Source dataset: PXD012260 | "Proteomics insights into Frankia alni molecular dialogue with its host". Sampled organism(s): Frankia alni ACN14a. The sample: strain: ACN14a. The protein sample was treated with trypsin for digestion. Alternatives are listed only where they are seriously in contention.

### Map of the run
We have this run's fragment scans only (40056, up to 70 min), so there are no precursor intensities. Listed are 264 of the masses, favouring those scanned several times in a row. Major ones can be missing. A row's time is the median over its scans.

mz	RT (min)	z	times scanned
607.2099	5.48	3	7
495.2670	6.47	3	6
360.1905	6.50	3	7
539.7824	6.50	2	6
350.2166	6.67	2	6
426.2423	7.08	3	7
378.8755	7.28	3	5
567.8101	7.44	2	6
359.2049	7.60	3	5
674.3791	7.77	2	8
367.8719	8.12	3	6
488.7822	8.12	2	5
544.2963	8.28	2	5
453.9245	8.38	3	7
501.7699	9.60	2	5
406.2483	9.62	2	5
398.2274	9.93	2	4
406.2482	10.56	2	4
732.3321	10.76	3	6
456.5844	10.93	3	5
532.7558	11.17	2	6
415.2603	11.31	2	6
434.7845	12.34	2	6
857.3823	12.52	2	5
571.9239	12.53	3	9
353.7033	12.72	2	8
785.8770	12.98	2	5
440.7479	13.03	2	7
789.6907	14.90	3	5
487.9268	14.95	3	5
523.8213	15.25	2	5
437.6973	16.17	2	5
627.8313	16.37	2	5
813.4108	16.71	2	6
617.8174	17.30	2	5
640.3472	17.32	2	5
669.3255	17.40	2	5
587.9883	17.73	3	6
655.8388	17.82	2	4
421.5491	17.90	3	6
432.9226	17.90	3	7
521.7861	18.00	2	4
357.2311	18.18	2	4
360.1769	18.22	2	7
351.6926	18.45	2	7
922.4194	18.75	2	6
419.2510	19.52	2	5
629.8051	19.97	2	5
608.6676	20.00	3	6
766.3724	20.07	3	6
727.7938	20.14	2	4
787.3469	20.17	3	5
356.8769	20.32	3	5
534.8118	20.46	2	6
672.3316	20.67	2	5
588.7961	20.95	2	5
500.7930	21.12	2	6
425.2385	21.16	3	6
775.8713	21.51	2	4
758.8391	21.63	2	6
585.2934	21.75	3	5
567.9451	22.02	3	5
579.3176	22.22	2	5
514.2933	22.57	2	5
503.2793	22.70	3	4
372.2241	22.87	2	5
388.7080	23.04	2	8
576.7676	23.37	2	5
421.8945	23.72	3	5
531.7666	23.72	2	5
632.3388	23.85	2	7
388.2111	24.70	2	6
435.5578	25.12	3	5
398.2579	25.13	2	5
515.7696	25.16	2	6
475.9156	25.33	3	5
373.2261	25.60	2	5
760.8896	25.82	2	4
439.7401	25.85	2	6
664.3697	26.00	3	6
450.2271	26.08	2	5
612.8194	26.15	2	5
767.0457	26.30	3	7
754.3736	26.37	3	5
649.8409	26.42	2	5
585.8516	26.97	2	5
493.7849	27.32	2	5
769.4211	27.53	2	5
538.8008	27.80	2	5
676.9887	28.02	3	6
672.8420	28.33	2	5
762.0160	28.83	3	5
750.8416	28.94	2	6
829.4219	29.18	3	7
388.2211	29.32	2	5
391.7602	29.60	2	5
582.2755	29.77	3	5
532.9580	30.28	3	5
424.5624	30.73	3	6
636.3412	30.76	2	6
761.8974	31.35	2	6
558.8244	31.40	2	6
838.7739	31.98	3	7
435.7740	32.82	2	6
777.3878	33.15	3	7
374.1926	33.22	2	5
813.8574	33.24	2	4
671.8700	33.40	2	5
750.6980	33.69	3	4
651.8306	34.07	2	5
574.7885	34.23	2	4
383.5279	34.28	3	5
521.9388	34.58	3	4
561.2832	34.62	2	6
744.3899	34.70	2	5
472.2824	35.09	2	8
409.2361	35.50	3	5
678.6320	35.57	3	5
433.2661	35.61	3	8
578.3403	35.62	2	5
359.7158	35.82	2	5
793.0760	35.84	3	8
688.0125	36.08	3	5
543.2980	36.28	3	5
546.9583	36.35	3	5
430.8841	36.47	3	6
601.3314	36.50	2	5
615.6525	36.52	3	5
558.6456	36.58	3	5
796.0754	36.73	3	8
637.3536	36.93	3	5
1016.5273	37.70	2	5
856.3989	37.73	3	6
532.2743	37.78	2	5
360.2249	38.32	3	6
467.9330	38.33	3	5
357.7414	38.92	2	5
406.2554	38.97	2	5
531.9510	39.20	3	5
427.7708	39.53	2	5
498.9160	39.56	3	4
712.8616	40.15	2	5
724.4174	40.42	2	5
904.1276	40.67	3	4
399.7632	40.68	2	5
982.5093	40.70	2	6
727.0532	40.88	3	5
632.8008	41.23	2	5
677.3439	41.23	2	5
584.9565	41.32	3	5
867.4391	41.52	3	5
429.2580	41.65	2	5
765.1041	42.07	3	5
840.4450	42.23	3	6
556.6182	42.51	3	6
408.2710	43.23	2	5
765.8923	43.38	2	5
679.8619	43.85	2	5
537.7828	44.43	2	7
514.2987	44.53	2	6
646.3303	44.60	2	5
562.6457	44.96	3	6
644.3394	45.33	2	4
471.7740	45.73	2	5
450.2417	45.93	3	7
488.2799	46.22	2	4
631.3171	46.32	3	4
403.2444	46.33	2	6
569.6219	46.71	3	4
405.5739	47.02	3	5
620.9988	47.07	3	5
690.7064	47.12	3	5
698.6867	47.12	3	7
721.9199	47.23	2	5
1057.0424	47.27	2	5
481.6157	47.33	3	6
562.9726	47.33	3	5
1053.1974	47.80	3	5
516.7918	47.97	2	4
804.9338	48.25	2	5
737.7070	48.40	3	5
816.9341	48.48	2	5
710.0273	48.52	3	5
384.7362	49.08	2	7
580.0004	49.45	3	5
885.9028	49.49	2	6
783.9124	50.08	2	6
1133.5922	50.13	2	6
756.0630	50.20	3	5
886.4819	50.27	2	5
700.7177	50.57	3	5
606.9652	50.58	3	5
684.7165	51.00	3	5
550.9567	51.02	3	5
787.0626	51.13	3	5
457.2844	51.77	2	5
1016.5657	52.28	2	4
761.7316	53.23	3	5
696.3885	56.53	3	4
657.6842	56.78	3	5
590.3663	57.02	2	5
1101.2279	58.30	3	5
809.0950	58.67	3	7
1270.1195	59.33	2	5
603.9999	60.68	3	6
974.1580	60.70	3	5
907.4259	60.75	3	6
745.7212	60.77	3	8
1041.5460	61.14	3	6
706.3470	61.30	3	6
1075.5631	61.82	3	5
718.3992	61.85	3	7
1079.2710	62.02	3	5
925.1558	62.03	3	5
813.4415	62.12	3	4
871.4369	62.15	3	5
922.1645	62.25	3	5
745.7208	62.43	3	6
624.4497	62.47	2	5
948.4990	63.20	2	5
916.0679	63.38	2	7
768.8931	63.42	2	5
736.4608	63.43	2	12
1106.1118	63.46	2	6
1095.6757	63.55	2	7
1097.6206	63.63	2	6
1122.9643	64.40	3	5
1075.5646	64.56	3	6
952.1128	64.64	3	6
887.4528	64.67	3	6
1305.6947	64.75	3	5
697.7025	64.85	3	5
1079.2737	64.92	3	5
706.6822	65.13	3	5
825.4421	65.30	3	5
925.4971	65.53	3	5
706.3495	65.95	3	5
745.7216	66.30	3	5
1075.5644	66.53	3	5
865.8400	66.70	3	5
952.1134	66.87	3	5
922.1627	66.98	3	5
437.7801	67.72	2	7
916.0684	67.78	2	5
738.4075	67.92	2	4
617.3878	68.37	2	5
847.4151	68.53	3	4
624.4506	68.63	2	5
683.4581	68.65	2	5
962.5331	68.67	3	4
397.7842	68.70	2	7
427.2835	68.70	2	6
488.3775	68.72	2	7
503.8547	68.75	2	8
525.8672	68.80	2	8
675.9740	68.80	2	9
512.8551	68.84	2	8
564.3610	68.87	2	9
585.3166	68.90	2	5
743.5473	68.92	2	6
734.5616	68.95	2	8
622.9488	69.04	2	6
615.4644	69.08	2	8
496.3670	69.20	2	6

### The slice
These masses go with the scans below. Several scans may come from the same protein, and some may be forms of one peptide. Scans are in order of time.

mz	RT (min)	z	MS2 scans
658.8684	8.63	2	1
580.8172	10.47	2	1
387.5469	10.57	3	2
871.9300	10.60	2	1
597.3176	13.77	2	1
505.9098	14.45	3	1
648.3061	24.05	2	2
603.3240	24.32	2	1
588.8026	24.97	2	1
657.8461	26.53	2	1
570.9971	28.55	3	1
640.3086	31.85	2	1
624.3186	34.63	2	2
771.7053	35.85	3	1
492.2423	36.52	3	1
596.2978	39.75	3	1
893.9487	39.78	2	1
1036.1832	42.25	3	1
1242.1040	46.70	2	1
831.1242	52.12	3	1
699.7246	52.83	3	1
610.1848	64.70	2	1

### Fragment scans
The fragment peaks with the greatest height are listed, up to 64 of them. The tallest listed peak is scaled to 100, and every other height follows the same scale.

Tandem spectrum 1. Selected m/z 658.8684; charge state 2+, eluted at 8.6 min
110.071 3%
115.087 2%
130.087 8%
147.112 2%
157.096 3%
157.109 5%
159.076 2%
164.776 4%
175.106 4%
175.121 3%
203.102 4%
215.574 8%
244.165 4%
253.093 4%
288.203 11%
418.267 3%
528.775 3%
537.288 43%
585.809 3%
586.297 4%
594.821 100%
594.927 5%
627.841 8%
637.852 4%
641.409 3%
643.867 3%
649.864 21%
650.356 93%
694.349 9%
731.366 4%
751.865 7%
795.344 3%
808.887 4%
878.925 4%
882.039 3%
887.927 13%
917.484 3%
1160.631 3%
Peptide matches:
* RVSSATESVRPK: 90%
Source protein: DUF3618 domain-containing protein (FRAAL0499, Q0RTC7)
Interpreted peaks: 650.356 is prec-NH3++, 537.288 is b(10)++, 649.864 is prec-H2O++, 130.087 is y(1)-NH3, 731.366 is b(7), 244.165 is y(2), 1160.631 is y(11), 585.809 is b(11)++, 528.775 is b(10)-NH3++, 147.112 is y(1), 159.076 is internal-SA

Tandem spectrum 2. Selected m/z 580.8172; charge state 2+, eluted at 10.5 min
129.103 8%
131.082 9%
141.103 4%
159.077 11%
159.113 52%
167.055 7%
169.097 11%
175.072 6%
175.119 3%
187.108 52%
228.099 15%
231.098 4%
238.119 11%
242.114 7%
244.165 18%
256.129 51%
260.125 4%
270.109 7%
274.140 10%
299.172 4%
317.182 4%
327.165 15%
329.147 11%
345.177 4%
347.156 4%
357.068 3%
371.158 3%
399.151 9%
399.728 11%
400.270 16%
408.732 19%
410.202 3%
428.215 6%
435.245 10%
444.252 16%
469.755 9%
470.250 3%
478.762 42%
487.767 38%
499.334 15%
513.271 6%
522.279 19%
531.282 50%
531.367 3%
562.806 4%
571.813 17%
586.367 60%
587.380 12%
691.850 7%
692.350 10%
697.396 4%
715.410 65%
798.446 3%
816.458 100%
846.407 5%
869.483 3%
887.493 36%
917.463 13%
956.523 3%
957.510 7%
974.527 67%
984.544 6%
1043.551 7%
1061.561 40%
Peptide matches:
* VSSATESVRPK: 99%
Source protein: DUF3618 domain-containing protein (FRAAL0499, Q0RTC7)
Interpreted peaks: 816.458 is y(7), 974.527 is y(9), 715.410 is y(6), 586.367 is y(5), 187.108 is b(2), 159.113 is a(2), 256.129 is b(3)-H2O, 531.282 is y(10)++, 478.762 is y(9)-H2O++, 1061.561 is y(10), 487.767 is y(9)++, 887.493 is y(8), 408.732 is y(7)++, 522.279 is y(10)-H2O++, 244.165 is y(2), 571.813 is prec-H2O++, 444.252 is y(8)++, 400.270 is y(3), 499.334 is y(4), 327.165 is b(4)-H2O, 917.463 is b(9), 169.097 is b(2)-H2O, 159.077 is internal-SA, 399.728 is y(7)-H2O++, 274.140 is b(3), 435.245 is y(8)-H2O++, 131.082 is internal-SA-CO, 129.103 is y(1)-H2O, 242.114 is internal-SAT-H2O, 1043.551 is y(10)-H2O, 175.072 is internal-SS, 428.215 is b(5)-H2O, 697.396 is y(6)-H2O, 231.098 is internal-TE, 317.182 is a(4), 260.125 is internal-SAT, 347.156 is internal-SSAT, 345.177 is b(4), 956.523 is y(9)-H2O, 798.446 is y(7)-H2O, 869.483 is y(8)-H2O

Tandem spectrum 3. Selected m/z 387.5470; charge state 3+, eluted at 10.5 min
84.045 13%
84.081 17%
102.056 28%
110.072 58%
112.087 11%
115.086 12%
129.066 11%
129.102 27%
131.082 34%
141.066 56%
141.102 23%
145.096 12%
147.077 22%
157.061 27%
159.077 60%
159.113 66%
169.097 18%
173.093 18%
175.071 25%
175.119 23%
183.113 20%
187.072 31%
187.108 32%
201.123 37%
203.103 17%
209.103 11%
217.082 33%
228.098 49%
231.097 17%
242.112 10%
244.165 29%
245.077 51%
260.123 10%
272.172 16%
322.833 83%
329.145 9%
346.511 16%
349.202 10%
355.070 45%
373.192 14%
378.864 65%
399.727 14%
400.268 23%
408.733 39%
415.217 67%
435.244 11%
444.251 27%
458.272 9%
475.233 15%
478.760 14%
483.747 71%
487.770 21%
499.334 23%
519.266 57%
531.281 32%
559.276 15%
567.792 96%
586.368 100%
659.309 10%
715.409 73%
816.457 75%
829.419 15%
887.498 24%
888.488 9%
The same neutral mass as scan 2, in a different charge state and at about the same time. Shared peaks include that scan's y(5), y(6), y(7), y(7)++, y(8), y(8)++, y(9)++ and y(10)++.
Peptide matches:
* VSSATESVRPK: 99%
Source protein: DUF3618 domain-containing protein (FRAAL0499, Q0RTC7)
Interpreted peaks: 586.368 is y(5), 816.457 is y(7), 715.409 is y(6), 159.113 is a(2), 408.733 is y(7)++, 187.108 is b(2), 531.281 is y(10)++, 244.165 is y(2), 102.056 is imm E, 444.251 is y(8)++, 129.102 is y(1)-H2O, 887.498 is y(8), 499.334 is y(4), 400.268 is y(3), 487.770 is y(9)++, 169.097 is b(2)-H2O, 84.081 is imm K-NH3, 399.727 is y(7)-H2O++, 478.760 is y(9)-H2O++, 84.045 is imm E-H2O, 112.087 is imm R-NH3, 435.244 is y(8)-H2O++, 242.112 is internal-SAT-H2O, 349.202 is y(6)-H2O++, 260.123 is internal-SAT

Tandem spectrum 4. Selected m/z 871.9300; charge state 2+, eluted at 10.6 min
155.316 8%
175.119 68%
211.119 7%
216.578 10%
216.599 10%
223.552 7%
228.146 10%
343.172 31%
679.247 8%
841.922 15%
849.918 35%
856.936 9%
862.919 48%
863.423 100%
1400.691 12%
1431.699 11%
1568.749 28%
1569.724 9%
Peptide matches:
* ARDTAGSAAGSASQTVHR: 60%
* another sequence or form: 40%
Source protein: DUF3618 domain-containing protein (FRAAL0499, Q0RTC7), if the peptide is right
Interpreted peaks: 863.423 is prec-NH3++, 175.119 is y(1), 862.919 is prec-H2O++, 343.172 is b(3), 1568.749 is b(17), 1400.691 is y(15), 1431.699 is b(16), 228.146 is b(2), 211.119 is b(2)-NH3

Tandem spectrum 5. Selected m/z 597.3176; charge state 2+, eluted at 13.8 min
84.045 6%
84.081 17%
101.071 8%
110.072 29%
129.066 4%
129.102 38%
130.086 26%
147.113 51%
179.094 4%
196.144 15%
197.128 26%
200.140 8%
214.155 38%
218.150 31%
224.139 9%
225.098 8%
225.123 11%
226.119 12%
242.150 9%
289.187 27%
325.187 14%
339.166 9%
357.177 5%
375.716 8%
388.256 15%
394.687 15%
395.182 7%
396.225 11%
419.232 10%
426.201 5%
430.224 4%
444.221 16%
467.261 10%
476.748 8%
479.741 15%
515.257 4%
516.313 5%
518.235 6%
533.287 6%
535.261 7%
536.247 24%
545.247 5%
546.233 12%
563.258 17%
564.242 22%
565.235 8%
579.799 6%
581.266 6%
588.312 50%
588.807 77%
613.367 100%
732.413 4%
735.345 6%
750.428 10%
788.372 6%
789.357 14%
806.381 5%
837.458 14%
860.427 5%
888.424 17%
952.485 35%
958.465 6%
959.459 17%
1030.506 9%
Peptide matches:
* QLDSHPQVAAK: 99%
Source protein: DUF3618 domain-containing protein (FRAAL0499, Q0RTC7)
Interpreted peaks: 613.367 is y(6), 588.807 is prec-NH3++, 147.113 is y(1), 588.312 is prec-H2O++, 129.102 is y(1)-H2O, 214.155 is a(2), 952.485 is y(9), 218.150 is y(2), 110.072 is imm H, 289.187 is y(3), 130.086 is y(1)-NH3, 564.242 is b(5)-NH3, 959.459 is b(9)-NH3, 888.424 is b(8)-NH3, 563.258 is b(5)-H2O, 84.081 is imm K-NH3, 444.221 is b(8)-H2O++, 388.256 is y(4), 479.741 is b(9)-H2O++, 394.687 is b(7)-H2O++, 789.357 is b(7)-NH3, 325.187 is internal-PQV, 837.458 is y(8), 226.119 is internal-PQ, 396.225 is internal-PQVA, 225.123 is b(2)-NH3, 750.428 is y(7), 419.232 is y(8)++, 467.261 is internal-PQVAA, 242.150 is b(2), 339.166 is b(3)-H2O, 224.139 is b(2)-H2O, 225.098 is internal-SH, 476.748 is y(9)++, 101.071 is a(1), 200.140 is y(2)-H2O, 375.716 is y(7)++, 395.182 is b(7)-NH3++, 533.287 is y(10)++, 84.045 is imm Q-NH3, 581.266 is b(5), 788.372 is b(7)-H2O, 426.201 is b(4)-H2O, 516.313 is y(5), 806.381 is b(7), 357.177 is b(3), 515.257 is b(10)-H2O++

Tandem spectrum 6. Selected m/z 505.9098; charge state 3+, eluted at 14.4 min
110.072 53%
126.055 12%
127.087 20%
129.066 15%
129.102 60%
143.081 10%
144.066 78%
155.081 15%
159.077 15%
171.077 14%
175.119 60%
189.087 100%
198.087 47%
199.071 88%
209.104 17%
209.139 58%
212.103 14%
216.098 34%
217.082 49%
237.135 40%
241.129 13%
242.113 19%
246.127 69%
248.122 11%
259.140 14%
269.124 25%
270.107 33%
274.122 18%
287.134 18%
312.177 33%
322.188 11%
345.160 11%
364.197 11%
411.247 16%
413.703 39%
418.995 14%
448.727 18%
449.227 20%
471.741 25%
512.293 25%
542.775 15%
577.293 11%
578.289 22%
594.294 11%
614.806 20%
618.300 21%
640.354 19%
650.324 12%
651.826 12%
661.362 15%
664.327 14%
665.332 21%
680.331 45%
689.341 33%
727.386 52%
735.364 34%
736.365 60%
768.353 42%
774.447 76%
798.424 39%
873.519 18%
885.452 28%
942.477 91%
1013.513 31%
Peptide matches:
* DTAGSAAGSASQTVHR: 99%
Source protein: DUF3618 domain-containing protein (FRAAL0499, Q0RTC7)
Interpreted peaks: 189.087 is a(2), 942.477 is y(9), 199.071 is b(2)-H2O, 175.119 is y(1), 209.139 is internal-VH-CO, 110.072 is imm H, 727.386 is y(6), 217.082 is b(2), 198.087 is internal-SQ-H2O, 237.135 is internal-VH, 798.424 is y(7), 216.098 is internal-SQ, 270.107 is b(3)-H2O, 312.177 is y(2), 1013.513 is y(10), 885.452 is y(8), 512.293 is y(4), 269.124 is internal-ASQ-H2O, 471.741 is y(9)++, 614.806 is y(13)++, 640.354 is y(5), 287.134 is internal-ASQ, 411.247 is y(3), 542.775 is y(11)++, 159.077 is internal-SA, 129.066 is internal-AG, 650.324 is y(14)++, 577.293 is y(12)-H2O++, 364.197 is y(6)++, 143.081 is internal-AA

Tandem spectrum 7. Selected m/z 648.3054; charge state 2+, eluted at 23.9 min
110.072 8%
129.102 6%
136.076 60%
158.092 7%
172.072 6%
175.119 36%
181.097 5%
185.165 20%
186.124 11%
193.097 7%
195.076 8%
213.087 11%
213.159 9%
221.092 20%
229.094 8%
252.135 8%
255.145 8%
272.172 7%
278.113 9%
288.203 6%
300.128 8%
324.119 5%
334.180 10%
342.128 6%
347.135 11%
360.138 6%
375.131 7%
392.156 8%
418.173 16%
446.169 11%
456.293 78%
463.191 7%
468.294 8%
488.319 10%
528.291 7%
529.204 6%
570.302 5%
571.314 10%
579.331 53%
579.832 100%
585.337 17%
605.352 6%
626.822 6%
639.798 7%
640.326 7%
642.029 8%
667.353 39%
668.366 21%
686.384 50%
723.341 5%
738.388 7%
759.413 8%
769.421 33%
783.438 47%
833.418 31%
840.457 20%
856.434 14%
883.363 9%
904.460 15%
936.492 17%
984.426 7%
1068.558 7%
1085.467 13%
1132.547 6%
Peptide matches:
* YGGNAM(+15.99)TEPALR: 99%
Source protein: Acetylglutamate kinase (argB, Q0RFA8)
Interpreted peaks: 456.293 is y(4), 136.076 is imm Y, 686.384 is y(6), 175.119 is y(1), 769.421 is y(7)-CH4SO, 833.418 is y(7), 668.366 is y(6)-H2O, 840.457 is y(8)-CH4SO, 221.092 is b(2), 585.337 is y(5), 904.460 is y(8), 446.169 is b(5)-NH3, 278.113 is b(3), 392.156 is b(4), 300.128 is internal-GGNA, 229.094 is internal-GGN, 639.798 is prec-NH3++, 375.131 is b(4)-NH3, 158.092 is y(1)-NH3, 193.097 is a(2), 463.191 is b(5), 288.203 is y(2), 1132.547 is y(11)

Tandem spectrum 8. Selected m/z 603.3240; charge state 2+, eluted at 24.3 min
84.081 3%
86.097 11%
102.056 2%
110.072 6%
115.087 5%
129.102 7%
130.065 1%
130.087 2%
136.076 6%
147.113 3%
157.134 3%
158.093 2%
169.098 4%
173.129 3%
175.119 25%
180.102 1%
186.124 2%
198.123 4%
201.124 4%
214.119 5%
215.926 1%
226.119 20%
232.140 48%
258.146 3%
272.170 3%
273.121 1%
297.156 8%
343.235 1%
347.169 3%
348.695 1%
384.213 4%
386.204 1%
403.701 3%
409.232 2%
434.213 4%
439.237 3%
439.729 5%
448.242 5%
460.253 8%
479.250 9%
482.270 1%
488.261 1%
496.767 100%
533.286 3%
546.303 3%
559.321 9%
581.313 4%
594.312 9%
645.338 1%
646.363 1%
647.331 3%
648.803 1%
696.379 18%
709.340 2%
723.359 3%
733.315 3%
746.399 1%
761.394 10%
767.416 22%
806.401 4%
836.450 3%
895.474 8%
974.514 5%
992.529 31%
Peptide matches:
* GGVPQAHVLDGR: 99%
Source protein: Acetylglutamate kinase (argB, Q0RFA8)
Interpreted peaks: 496.767 is y(9)++, 232.140 is y(2), 992.529 is y(9), 175.119 is y(1), 767.416 is y(7), 226.119 is internal-PQ, 696.379 is y(6), 86.097 is imm L/I, 594.312 is prec-H2O++, 559.321 is y(5), 479.250 is b(10)-NH3++, 297.156 is internal-PQA, 895.474 is y(8), 460.253 is y(4), 110.072 is imm H, 448.242 is y(8)++, 214.119 is b(3), 974.514 is b(10), 439.729 is y(8)-NH3++, 384.213 is y(7)++, 198.123 is internal-PQ-CO, 434.213 is internal-PQAH, 533.286 is internal-PQAHV, 546.303 is y(10)++, 347.169 is y(3), 647.331 is b(7), 439.237 is b(5), 186.124 is a(3), 158.093 is y(1)-NH3, 746.399 is b(8), 348.695 is y(6)++, 488.261 is y(9)-NH3++

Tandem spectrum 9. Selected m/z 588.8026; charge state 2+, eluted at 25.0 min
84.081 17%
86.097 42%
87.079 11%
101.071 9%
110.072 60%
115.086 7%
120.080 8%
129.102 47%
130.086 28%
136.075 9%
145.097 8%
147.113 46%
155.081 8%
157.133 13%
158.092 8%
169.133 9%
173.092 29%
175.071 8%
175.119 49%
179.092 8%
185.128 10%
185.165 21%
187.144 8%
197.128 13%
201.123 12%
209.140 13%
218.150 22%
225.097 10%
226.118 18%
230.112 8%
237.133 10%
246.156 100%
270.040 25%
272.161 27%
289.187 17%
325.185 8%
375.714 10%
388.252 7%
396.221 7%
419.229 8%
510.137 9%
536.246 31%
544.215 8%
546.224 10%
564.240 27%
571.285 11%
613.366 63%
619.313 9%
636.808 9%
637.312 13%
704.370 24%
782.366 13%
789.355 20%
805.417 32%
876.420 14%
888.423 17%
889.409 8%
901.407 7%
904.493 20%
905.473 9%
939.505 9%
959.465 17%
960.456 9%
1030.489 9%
Compared with scan 5, the neutral mass is about 17.03 Da lighter. Recurring here: that scan's y(1), y(2), y(3), y(4), y(6), y(7)++ and y(8)++. Shifted by that mass: scan 5's b(5) to 564.240, b(7) to 789.355.
Peptide matches:
* (-17.03)-QLDSHPQVAAK: 99%
Source protein: DUF3618 domain-containing protein (FRAAL0499, Q0RTC7)
Interpreted peaks: 613.366 is y(6), 110.072 is imm H, 129.102 is y(1)-H2O, 147.113 is y(1), 86.097 is imm L/I, 536.246 is a(5), 130.086 is y(1)-NH3, 272.161 is y(3)-NH3, 564.240 is b(5), 218.150 is y(2), 789.355 is b(7), 84.081 is imm K-NH3, 888.423 is b(8), 959.465 is b(9), 289.187 is y(3), 197.128 is a(2), 201.123 is y(2)-NH3, 375.714 is y(7)++, 546.224 is b(5)-H2O, 1030.489 is b(10), 101.071 is imm Q, 325.185 is internal-PQV, 419.229 is y(8)++, 396.221 is internal-PQVA, 388.252 is y(4)

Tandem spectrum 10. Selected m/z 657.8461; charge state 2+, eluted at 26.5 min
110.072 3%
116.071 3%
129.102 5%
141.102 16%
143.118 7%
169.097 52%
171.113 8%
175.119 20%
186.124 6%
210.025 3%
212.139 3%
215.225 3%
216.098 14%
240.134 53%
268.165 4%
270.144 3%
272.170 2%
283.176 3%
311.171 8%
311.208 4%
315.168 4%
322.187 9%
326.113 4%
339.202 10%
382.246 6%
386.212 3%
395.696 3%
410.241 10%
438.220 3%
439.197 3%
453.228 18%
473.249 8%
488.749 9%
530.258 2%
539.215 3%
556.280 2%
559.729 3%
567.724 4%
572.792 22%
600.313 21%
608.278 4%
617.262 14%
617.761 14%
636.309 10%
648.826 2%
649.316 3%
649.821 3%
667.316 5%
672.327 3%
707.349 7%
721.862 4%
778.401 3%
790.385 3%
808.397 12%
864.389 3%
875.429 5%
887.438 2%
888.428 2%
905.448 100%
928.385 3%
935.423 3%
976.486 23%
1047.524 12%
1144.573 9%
Peptide matches:
* VAPAAPTAYSGGRP: 99%
Source protein: Acetylglutamate kinase (argB, Q0RFA8)
Interpreted peaks: 905.448 is y(9), 240.134 is internal-APA, 169.097 is internal-AP, 976.486 is y(10), 572.792 is y(12)++, 600.313 is b(13)++, 453.228 is y(9)++, 141.102 is internal-AP-CO, 1047.524 is y(11), 808.397 is y(8), 339.202 is b(4), 636.309 is y(6), 410.241 is b(5), 1144.573 is y(12), 488.749 is y(10)++, 473.249 is y(5), 171.113 is b(2), 311.171 is internal-APAA, 707.349 is y(7), 143.118 is a(2), 382.246 is a(5), 311.208 is a(4), 268.165 is b(3), 395.696 is y(8)-H2O++, 386.212 is y(4), 116.071 is y(1), 790.385 is y(8)-H2O, 270.144 is internal-APT, 272.170 is y(2), 888.428 is y(9)-NH3, 887.438 is y(9)-H2O

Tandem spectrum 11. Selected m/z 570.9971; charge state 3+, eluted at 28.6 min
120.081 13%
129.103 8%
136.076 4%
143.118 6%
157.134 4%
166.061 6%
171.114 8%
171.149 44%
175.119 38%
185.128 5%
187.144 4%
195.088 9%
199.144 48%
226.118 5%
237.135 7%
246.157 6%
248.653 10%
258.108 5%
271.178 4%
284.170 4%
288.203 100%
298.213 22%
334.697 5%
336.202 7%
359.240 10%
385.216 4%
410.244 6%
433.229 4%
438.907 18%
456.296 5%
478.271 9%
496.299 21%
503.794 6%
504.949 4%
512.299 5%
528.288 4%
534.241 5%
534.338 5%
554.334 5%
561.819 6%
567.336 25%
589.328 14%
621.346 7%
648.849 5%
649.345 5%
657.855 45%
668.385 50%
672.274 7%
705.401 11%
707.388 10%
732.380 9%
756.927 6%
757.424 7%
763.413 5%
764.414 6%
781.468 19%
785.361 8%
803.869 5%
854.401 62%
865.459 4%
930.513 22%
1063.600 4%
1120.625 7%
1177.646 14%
Peptide matches:
* VVVVHGGGPQITAHLAR: 99%
Source protein: Acetylglutamate kinase (argB, Q0RFA8)
Interpreted peaks: 668.385 is y(6), 199.144 is b(2), 657.855 is y(13)++, 171.149 is a(2), 175.119 is y(1), 567.336 is y(5), 930.513 is b(10), 298.213 is b(3), 496.299 is y(4), 781.468 is y(7), 589.328 is y(12)++, 1177.646 is y(12), 705.401 is b(8), 707.388 is y(14)++, 248.653 is y(4)++, 359.240 is y(3), 195.088 is internal-HG, 237.135 is internal-VH, 757.424 is y(15)++ M+1, 1120.625 is y(11), 336.202 is internal-VVH, 246.157 is y(2), 756.927 is y(15)++, 503.794 is y(9)++, 649.345 is y(13)-NH3++, 648.849 is y(13)-H2O++, 334.697 is y(6)++, 226.118 is internal-PQ, 185.128 is internal-LA, 534.338 is b(5), 157.134 is internal-LA-CO, 284.170 is y(5)++, 1063.600 is y(10), 504.949 is y(15)+++

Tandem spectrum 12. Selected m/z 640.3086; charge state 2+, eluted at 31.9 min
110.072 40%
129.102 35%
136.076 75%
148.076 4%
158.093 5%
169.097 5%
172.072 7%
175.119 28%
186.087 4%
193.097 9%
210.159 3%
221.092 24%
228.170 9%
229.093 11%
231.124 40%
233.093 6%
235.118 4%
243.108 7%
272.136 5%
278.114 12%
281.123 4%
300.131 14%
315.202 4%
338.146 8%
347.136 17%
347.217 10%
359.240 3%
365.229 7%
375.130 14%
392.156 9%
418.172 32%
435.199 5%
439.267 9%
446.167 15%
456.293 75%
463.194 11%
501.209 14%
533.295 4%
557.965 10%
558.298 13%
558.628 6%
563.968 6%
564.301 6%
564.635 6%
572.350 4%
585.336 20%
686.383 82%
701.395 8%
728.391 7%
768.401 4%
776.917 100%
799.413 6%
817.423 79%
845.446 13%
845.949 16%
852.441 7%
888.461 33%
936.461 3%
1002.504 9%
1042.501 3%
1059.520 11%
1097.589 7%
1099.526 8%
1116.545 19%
Compared with scan 7, this peptide measures about 15.99 Da lighter. Shared peaks include that scan's b(2), b(3), b(4), b(5), y(1), y(4), y(5) and y(6). Moved by the same mass: scan 7's y(7) to 817.423, y(8) to 888.461, y(11) to 1116.545.
Peptide matches:
* YGGNAMTEPALR: 99%
Source protein: Acetylglutamate kinase (argB, Q0RFA8)
Interpreted peaks: 686.383 is y(6), 817.423 is y(7), 136.076 is imm Y, 456.293 is y(4), 888.461 is y(8), 175.119 is y(1), 221.092 is b(2), 585.336 is y(5), 1116.545 is y(11), 446.167 is b(5)-NH3, 300.131 is internal-GGNA, 375.130 is b(4)-NH3, 278.114 is b(3), 1059.520 is y(10), 463.194 is b(5), 229.093 is internal-GGN, 392.156 is b(4), 193.097 is a(2), 439.267 is y(4)-NH3, 1002.504 is y(9), 1099.526 is y(11)-NH3, 243.108 is internal-GNA, 172.072 is internal-GN, 799.413 is y(7)-H2O, 158.093 is y(1)-NH3, 169.097 is internal-PA, 435.199 is a(5), 186.087 is internal-NA, 359.240 is y(3), 1042.501 is y(10)-NH3

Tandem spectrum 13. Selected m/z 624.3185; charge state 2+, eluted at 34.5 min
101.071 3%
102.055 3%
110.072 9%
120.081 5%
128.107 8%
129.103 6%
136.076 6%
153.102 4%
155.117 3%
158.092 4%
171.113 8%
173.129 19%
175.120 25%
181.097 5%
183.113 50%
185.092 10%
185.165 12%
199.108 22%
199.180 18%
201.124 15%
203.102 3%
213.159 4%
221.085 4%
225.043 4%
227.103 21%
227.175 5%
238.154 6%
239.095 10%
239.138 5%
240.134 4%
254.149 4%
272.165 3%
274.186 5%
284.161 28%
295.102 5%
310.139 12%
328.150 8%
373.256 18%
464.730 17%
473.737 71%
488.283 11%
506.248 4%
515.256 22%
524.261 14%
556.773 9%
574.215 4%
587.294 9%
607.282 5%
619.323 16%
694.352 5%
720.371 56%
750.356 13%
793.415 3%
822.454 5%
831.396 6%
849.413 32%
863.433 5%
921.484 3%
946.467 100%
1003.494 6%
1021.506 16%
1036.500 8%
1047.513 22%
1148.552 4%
Peptide matches:
* VTTPETMDVVR: 99%
Source protein: Acetylglutamate kinase (argB, Q0RFA8)
Interpreted peaks: 946.467 is y(8), 473.737 is y(8)++, 720.371 is y(6), 183.113 is b(2)-H2O, 849.413 is y(7), 284.161 is b(3)-H2O, 175.120 is y(1), 199.108 is internal-TP, 515.256 is y(9)-H2O++, 1047.513 is y(9), 227.103 is internal-PE, 173.129 is a(2), 373.256 is y(3), 464.730 is y(8)-H2O++, 619.323 is y(5), 201.124 is b(2), 524.261 is y(9)++, 310.139 is internal-TPE-H2O, 488.283 is y(4), 185.092 is internal-TT-H2O, 171.113 is internal-TP-CO, 328.150 is internal-TPE, 831.396 is y(7)-H2O, 181.097 is internal-TP-H2O, 274.186 is y(2), 158.092 is y(1)-NH3, 1148.552 is y(10), 574.215 is internal-PETMD, 102.055 is imm E, 203.102 is internal-TT

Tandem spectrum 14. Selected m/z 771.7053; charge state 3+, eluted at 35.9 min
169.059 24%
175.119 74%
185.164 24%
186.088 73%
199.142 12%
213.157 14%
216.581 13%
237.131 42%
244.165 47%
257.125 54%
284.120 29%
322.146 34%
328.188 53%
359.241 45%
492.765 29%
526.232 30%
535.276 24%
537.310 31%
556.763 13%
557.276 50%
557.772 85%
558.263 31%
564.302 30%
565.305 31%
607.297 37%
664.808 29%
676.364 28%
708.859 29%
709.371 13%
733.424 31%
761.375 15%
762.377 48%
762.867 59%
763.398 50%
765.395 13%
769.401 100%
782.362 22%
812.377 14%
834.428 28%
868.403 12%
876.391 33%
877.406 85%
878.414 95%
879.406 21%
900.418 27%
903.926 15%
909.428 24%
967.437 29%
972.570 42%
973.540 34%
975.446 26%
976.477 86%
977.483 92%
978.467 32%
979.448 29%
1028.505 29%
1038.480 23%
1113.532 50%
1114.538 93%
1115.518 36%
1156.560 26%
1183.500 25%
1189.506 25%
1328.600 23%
Peptide matches: none found

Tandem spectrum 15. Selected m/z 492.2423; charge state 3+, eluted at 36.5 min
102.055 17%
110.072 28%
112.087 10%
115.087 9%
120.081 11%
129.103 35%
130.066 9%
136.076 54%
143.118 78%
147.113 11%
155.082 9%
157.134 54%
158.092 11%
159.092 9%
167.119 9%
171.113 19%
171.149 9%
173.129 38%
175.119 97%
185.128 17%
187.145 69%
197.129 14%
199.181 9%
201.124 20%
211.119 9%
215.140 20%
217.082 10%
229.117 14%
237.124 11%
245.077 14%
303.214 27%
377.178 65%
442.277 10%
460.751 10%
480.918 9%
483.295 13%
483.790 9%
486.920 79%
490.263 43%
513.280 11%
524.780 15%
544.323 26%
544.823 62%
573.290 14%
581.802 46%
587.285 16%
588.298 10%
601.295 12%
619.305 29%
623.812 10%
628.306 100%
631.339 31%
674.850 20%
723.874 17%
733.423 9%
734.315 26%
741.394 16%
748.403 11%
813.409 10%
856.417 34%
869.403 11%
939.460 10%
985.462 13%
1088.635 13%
Peptide matches:
* ARLGDDLDELSDR: 99%
Source protein: DUF3618 domain-containing protein (FRAAL0499, Q0RTC7)
Interpreted peaks: 628.306 is b(6), 175.119 is y(1), 377.178 is y(3), 490.263 is y(4), 856.417 is b(8), 619.305 is y(5), 102.055 is imm E, 741.394 is b(7), 985.462 is b(9), 601.295 is y(5)-H2O, 513.280 is b(5), 237.124 is y(4)-NH3++, 158.092 is y(1)-NH3, 112.087 is imm R-NH3, 211.119 is b(2)-NH3

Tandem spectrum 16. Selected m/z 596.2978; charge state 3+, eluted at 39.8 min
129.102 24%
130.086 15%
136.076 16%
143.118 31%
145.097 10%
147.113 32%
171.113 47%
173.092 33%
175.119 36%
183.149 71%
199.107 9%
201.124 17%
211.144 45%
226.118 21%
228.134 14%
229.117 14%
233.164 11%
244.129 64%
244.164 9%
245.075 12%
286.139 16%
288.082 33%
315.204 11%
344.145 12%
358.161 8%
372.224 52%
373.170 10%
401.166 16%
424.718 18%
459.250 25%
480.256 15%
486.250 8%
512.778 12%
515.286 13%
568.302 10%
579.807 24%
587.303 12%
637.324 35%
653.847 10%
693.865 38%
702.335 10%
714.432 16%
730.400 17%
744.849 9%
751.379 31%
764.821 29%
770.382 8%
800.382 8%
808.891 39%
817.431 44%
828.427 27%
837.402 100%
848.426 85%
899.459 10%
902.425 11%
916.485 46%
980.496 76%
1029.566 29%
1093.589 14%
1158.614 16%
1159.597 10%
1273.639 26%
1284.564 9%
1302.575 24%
Peptide matches:
* LGDDLDELSDRVSPQK: 99%
Source protein: DUF3618 domain-containing protein (FRAAL0499, Q0RTC7)
Interpreted peaks: 837.402 is y(15)++, 372.224 is y(3), 171.113 is b(2), 916.485 is y(8), 808.891 is y(14)++, 693.865 is y(12)++, 637.324 is y(11)++, 288.082 is internal-GDD, 147.113 is y(1), 143.118 is a(2), 751.379 is y(13)++, 1029.566 is y(9), 1273.639 is y(11), 579.807 is y(10)++, 129.102 is y(1)-H2O, 226.118 is internal-PQ, 201.124 is internal-LS, 401.166 is b(4), 286.139 is b(3), 714.432 is y(6), 1158.614 is y(10), 130.086 is y(1)-NH3, 229.117 is internal-DL, 515.286 is y(9)++, 245.075 is internal-DE, 344.145 is internal-DDL, 373.170 is a(4), 899.459 is y(8)-NH3, 358.161 is internal-LDE, 800.382 is y(14)-NH3++

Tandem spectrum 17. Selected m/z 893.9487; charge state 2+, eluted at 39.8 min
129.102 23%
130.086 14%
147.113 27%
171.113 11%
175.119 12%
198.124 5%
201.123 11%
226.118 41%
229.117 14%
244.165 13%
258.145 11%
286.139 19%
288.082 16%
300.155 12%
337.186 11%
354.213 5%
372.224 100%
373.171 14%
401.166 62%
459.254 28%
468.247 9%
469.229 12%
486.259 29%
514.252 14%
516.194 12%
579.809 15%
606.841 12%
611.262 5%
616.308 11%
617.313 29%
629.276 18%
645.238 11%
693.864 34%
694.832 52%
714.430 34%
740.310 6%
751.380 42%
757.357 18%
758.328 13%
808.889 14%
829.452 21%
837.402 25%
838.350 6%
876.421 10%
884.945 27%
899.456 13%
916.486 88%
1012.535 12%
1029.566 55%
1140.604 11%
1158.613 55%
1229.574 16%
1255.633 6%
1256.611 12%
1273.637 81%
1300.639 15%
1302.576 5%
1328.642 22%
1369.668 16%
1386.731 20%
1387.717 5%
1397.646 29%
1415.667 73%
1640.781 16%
Same neutral mass as scan 16, in a different charge state and at about the same time. Recurring here: scan 16's y(9), y(10), y(10)++, y(11), y(12)++, y(13)++, y(14)++ and y(15)++.
Peptide matches:
* LGDDLDELSDRVSPQK: 99%
Source protein: DUF3618 domain-containing protein (FRAAL0499, Q0RTC7)
Interpreted peaks: 372.224 is y(3), 916.486 is y(8), 1273.637 is y(11), 1415.667 is b(13), 401.166 is b(4), 1029.566 is y(9), 1158.613 is y(10), 751.380 is y(13)++, 226.118 is internal-PQ, 693.864 is y(12)++, 714.430 is y(6), 1397.646 is b(13)-H2O, 486.259 is a(5), 459.254 is y(4), 147.113 is y(1), 884.945 is prec-H2O++, 837.402 is y(15)++, 129.102 is y(1)-H2O, 1328.642 is b(12), 829.452 is y(7), 1386.731 is y(12), 286.139 is b(3), 629.276 is b(6), 288.082 is internal-GDD, 1229.574 is b(11), 1640.781 is b(15), 579.809 is y(10)++, 1300.639 is a(12), 808.889 is y(14)++, 229.117 is internal-DL, 514.252 is b(5), 130.086 is y(1)-NH3, 373.171 is a(4), 758.328 is b(7), 899.456 is y(8)-NH3, 1012.535 is y(9)-NH3, 1256.611 is y(11)-NH3, 1140.604 is y(10)-H2O, 201.123 is internal-LS, 258.145 is a(3), 171.113 is b(2), 740.310 is b(7)-H2O, 1255.633 is y(11)-H2O, 611.262 is b(6)-H2O, 354.213 is y(3)-H2O, 198.124 is internal-PQ-CO

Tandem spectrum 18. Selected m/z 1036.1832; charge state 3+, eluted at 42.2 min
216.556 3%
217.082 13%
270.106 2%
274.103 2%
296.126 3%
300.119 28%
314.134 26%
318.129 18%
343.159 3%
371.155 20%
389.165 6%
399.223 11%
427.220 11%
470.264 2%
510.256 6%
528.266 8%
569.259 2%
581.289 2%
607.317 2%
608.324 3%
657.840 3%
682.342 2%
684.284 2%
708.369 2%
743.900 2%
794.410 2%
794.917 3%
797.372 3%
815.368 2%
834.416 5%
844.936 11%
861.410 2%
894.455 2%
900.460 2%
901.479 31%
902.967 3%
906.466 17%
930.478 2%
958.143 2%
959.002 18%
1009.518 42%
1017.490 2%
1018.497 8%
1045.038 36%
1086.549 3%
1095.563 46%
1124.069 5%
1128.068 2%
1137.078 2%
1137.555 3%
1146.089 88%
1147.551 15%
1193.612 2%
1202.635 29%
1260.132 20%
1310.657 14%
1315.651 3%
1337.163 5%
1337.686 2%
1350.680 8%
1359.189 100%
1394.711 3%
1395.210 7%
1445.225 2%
Peptide matches:
* TDTAPTDITTATDITTATGAATGTGRGPAATAR selected as M+1: 99%
Source protein: Acetylglutamate kinase (argB, Q0RFA8)
Interpreted peaks: 1359.189 is y(29)++, 1146.089 is y(25)++, 1095.563 is y(24)++, 1009.518 is y(22)++, 1045.038 is y(23)++, 901.479 is y(20)++, 1202.635 is y(26)++, 300.119 is b(3)-H2O, 314.134 is internal-PTD, 1260.132 is y(27)++, 371.155 is b(4)-H2O, 318.129 is b(3), 959.002 is y(21)++, 1310.657 is y(28)++, 217.082 is b(2), 427.220 is internal-PTDI, 844.936 is y(19)++, 1018.497 is b(10) M+1, 1350.680 is y(29)-NH3++, 528.266 is internal-PTDIT, 1395.210 is y(30)++ M+1, 389.165 is b(4), 797.372 is b(8)-H2O, 1137.555 is y(25)-NH3++, 794.917 is y(18)++ M+1, 1394.711 is y(30)++, 1086.549 is y(24)-H2O++, 657.840 is y(15)++, 296.126 is internal-PTD-H2O, 743.900 is y(17)++, 1017.490 is b(10), 1137.078 is y(25)-H2O++, 815.368 is b(8), 470.264 is y(10)-H2O++, 684.284 is b(7)-H2O, 794.410 is y(18)++, 708.369 is y(16)++, 1193.612 is y(26)-H2O++, 1445.225 is y(31)++, 569.259 is b(6)-H2O

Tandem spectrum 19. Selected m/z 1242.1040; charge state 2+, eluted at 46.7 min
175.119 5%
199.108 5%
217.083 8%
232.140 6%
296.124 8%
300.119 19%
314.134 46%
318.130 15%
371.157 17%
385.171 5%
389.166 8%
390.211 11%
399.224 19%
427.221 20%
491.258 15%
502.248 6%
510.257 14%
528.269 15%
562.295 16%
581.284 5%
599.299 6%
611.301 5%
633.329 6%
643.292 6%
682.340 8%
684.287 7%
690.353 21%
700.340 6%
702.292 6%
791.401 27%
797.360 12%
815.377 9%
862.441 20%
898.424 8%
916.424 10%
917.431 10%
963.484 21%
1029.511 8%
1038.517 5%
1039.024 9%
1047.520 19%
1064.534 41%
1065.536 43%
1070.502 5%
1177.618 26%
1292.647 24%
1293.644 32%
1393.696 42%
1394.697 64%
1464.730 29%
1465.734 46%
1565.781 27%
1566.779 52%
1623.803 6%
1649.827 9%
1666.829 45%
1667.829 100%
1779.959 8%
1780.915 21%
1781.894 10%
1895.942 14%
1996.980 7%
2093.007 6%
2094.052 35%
Peptide matches:
* TDTAPTDITTATDITTATGAATGTGR selected as M+2: 99%
Source protein: Acetylglutamate kinase (argB, Q0RFA8)
Interpreted peaks: 1667.829 is y(18) M+1, 1394.697 is y(15) M+1, 1566.779 is y(17) M+1, 1465.734 is y(16) M+1, 314.134 is internal-PTD, 1666.829 is y(18), 1065.536 is y(12) M+1, 1393.696 is y(15), 1064.534 is y(12), 1293.644 is y(14) M+1, 1464.730 is y(16), 1565.781 is y(17), 791.401 is y(9), 1177.618 is y(13), 1292.647 is y(14), 690.353 is y(8), 963.484 is y(11), 427.221 is internal-PTDI, 862.441 is y(10), 1047.520 is y(12)-NH3, 300.119 is b(3)-H2O, 371.157 is b(4)-H2O, 562.295 is y(6), 528.269 is internal-PTDIT, 318.130 is b(3), 491.258 is y(5), 797.360 is b(8)-H2O, 390.211 is y(4), 917.431 is b(9) M+1, 916.424 is b(9), 815.377 is b(8), 1039.024 is y(22)-NH3++ M+1, 296.124 is internal-PTD-H2O, 217.083 is b(2), 898.424 is b(9)-H2O, 389.166 is b(4), 684.287 is b(7)-H2O, 633.329 is y(7), 232.140 is y(2), 702.292 is b(7), 385.171 is internal-DTAP, 1038.517 is y(22)-NH3++, 199.108 is internal-PT, 1070.502 is b(11)-H2O, 175.119 is y(1)

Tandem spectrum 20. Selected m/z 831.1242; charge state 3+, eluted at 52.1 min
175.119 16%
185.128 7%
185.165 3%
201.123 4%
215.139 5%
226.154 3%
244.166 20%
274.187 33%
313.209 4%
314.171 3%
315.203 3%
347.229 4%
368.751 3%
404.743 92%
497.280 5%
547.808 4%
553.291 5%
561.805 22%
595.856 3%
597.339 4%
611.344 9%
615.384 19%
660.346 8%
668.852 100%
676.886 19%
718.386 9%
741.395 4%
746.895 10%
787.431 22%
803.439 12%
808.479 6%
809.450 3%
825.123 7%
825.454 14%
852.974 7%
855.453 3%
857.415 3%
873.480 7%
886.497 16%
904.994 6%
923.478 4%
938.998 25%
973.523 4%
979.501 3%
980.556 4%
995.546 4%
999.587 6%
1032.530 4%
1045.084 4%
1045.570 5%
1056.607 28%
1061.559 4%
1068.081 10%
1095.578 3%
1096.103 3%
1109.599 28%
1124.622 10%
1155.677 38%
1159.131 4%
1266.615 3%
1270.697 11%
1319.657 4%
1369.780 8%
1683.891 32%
Peptide matches:
* RRPAIVDGQEVDVGLVGDIVEVR: 99%
Source protein: Acetylglutamate kinase (argB, Q0RFA8)
Interpreted peaks: 668.852 is b(12)++, 404.743 is b(7)++, 1155.677 is y(11), 274.187 is y(2), 1683.891 is y(16), 1056.607 is y(10), 1109.599 is b(21)++, 938.998 is b(18)++, 787.431 is y(7), 561.805 is b(10)++, 615.384 is y(5), 886.497 is y(8), 175.119 is y(1), 825.454 is prec-NH3+++, 803.439 is b(15)++, 1270.697 is y(12), 746.895 is b(14)++, 611.344 is b(11)++, 718.386 is b(13)++, 1369.780 is y(13), 660.346 is b(12)-NH3++, 825.123 is prec-H2O+++, 185.128 is internal-AI, 852.974 is b(16)++, 999.587 is y(9), 808.479 is b(7), 497.280 is b(9)++, 553.291 is b(10)-NH3++, 995.546 is b(19)++, 313.209 is b(2), 347.229 is b(6)++, 1159.131 is b(22)++, 1045.084 is b(20)++, 741.395 is y(14)-NH3++, 314.171 is internal-VDV

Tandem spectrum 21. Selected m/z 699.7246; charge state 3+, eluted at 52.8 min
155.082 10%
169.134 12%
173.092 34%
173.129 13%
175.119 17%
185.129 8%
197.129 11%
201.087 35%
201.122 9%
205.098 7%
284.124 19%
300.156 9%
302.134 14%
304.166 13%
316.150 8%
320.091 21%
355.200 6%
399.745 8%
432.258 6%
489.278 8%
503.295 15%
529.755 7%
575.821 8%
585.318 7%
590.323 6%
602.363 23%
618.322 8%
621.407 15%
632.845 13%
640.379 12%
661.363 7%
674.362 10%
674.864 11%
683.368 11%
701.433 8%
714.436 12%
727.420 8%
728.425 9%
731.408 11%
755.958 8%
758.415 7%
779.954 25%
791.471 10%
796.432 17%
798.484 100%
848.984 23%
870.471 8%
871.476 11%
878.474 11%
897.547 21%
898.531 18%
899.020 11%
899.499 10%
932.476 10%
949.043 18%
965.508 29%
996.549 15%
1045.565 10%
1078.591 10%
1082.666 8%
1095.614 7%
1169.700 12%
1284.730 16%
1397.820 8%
Peptide matches:
* AETVDALLDSGKVPVVASVAR: 99%
Source protein: Acetylglutamate kinase (argB, Q0RFA8)
Interpreted peaks: 798.484 is y(8), 201.087 is b(2), 173.092 is a(2), 602.363 is y(6), 848.984 is y(17)++, 897.547 is y(9), 284.124 is b(3)-H2O, 949.043 is y(19)++, 175.119 is y(1), 1284.730 is y(13), 503.295 is y(5), 302.134 is b(3), 173.129 is internal-TV-CO, 1169.700 is y(12), 169.134 is internal-VP-CO, 197.129 is internal-VP, 791.471 is y(16)++, 201.122 is internal-TV, 300.156 is internal-DAL, 1082.666 is y(11), 701.433 is y(7), 185.129 is internal-AL, 316.150 is internal-TVD, 399.745 is y(8)++, 1397.820 is y(14), 755.958 is y(15)++, 432.258 is y(4)

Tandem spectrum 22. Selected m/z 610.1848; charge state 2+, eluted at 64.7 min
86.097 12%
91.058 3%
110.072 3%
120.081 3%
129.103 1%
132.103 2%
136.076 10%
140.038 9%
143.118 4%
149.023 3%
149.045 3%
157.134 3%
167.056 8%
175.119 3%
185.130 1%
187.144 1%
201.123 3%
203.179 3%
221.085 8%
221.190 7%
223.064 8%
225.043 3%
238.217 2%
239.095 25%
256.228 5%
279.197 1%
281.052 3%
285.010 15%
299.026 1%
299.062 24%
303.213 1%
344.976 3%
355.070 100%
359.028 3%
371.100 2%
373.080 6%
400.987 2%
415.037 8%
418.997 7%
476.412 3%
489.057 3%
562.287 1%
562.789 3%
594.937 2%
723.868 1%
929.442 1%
Peptide matches: no reliable match

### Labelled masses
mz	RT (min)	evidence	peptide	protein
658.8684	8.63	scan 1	RVSSATESVRPK	DUF3618 domain-containing protein (Q0RTC7)
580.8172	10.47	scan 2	VSSATESVRPK	DUF3618 domain-containing protein (Q0RTC7)
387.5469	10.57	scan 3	VSSATESVRPK	DUF3618 domain-containing protein (Q0RTC7)
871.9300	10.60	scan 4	ARDTAGSAAGSASQTVHR (uncertain)	DUF3618 domain-containing protein (Q0RTC7), if the peptide is right
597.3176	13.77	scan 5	QLDSHPQVAAK	DUF3618 domain-containing protein (Q0RTC7)
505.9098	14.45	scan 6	DTAGSAAGSASQTVHR	DUF3618 domain-containing protein (Q0RTC7)
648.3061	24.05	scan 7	YGGNAM(+15.99)TEPALR	argB
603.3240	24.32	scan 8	GGVPQAHVLDGR	argB
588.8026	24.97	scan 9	(-17.03)-QLDSHPQVAAK	DUF3618 domain-containing protein (Q0RTC7)
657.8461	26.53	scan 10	VAPAAPTAYSGGRP	argB
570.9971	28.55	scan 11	VVVVHGGGPQITAHLAR	argB
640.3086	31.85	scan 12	YGGNAMTEPALR	argB
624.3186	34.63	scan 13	VTTPETMDVVR	argB
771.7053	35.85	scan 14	not assigned	-
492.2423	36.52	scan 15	ARLGDDLDELSDR	DUF3618 domain-containing protein (Q0RTC7)
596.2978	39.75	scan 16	LGDDLDELSDRVSPQK	DUF3618 domain-containing protein (Q0RTC7)
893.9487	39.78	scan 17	LGDDLDELSDRVSPQK	DUF3618 domain-containing protein (Q0RTC7)
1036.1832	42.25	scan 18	TDTAPTDITTATDITTATGAATGTGRGPAATAR selected as M+1	argB
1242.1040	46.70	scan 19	TDTAPTDITTATDITTATGAATGTGR selected as M+2	argB
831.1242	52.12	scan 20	RRPAIVDGQEVDVGLVGDIVEVR	argB
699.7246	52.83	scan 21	AETVDALLDSGKVPVVASVAR	argB
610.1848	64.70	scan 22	not assigned	-

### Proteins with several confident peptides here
- Scans 1, 2, 3, 5, 6, 9, 15, 16 and 17: 6 peptides of DUF3618 domain-containing protein (FRAAL0499, Q0RTC7). These scans cover residues 18-35, 47-58 and 100-126 of its 181 residues. Scan 4 may belong here too.
- Scans 7, 8, 10, 11, 12, 13, 18, 19, 20 and 21: 9 peptides of Acetylglutamate kinase (argB, Q0RFA8). These scans cover residues 2-34, 64-75, 92-108, 121-131, 168-211, 290-301 and 330-343 of its 343 residues.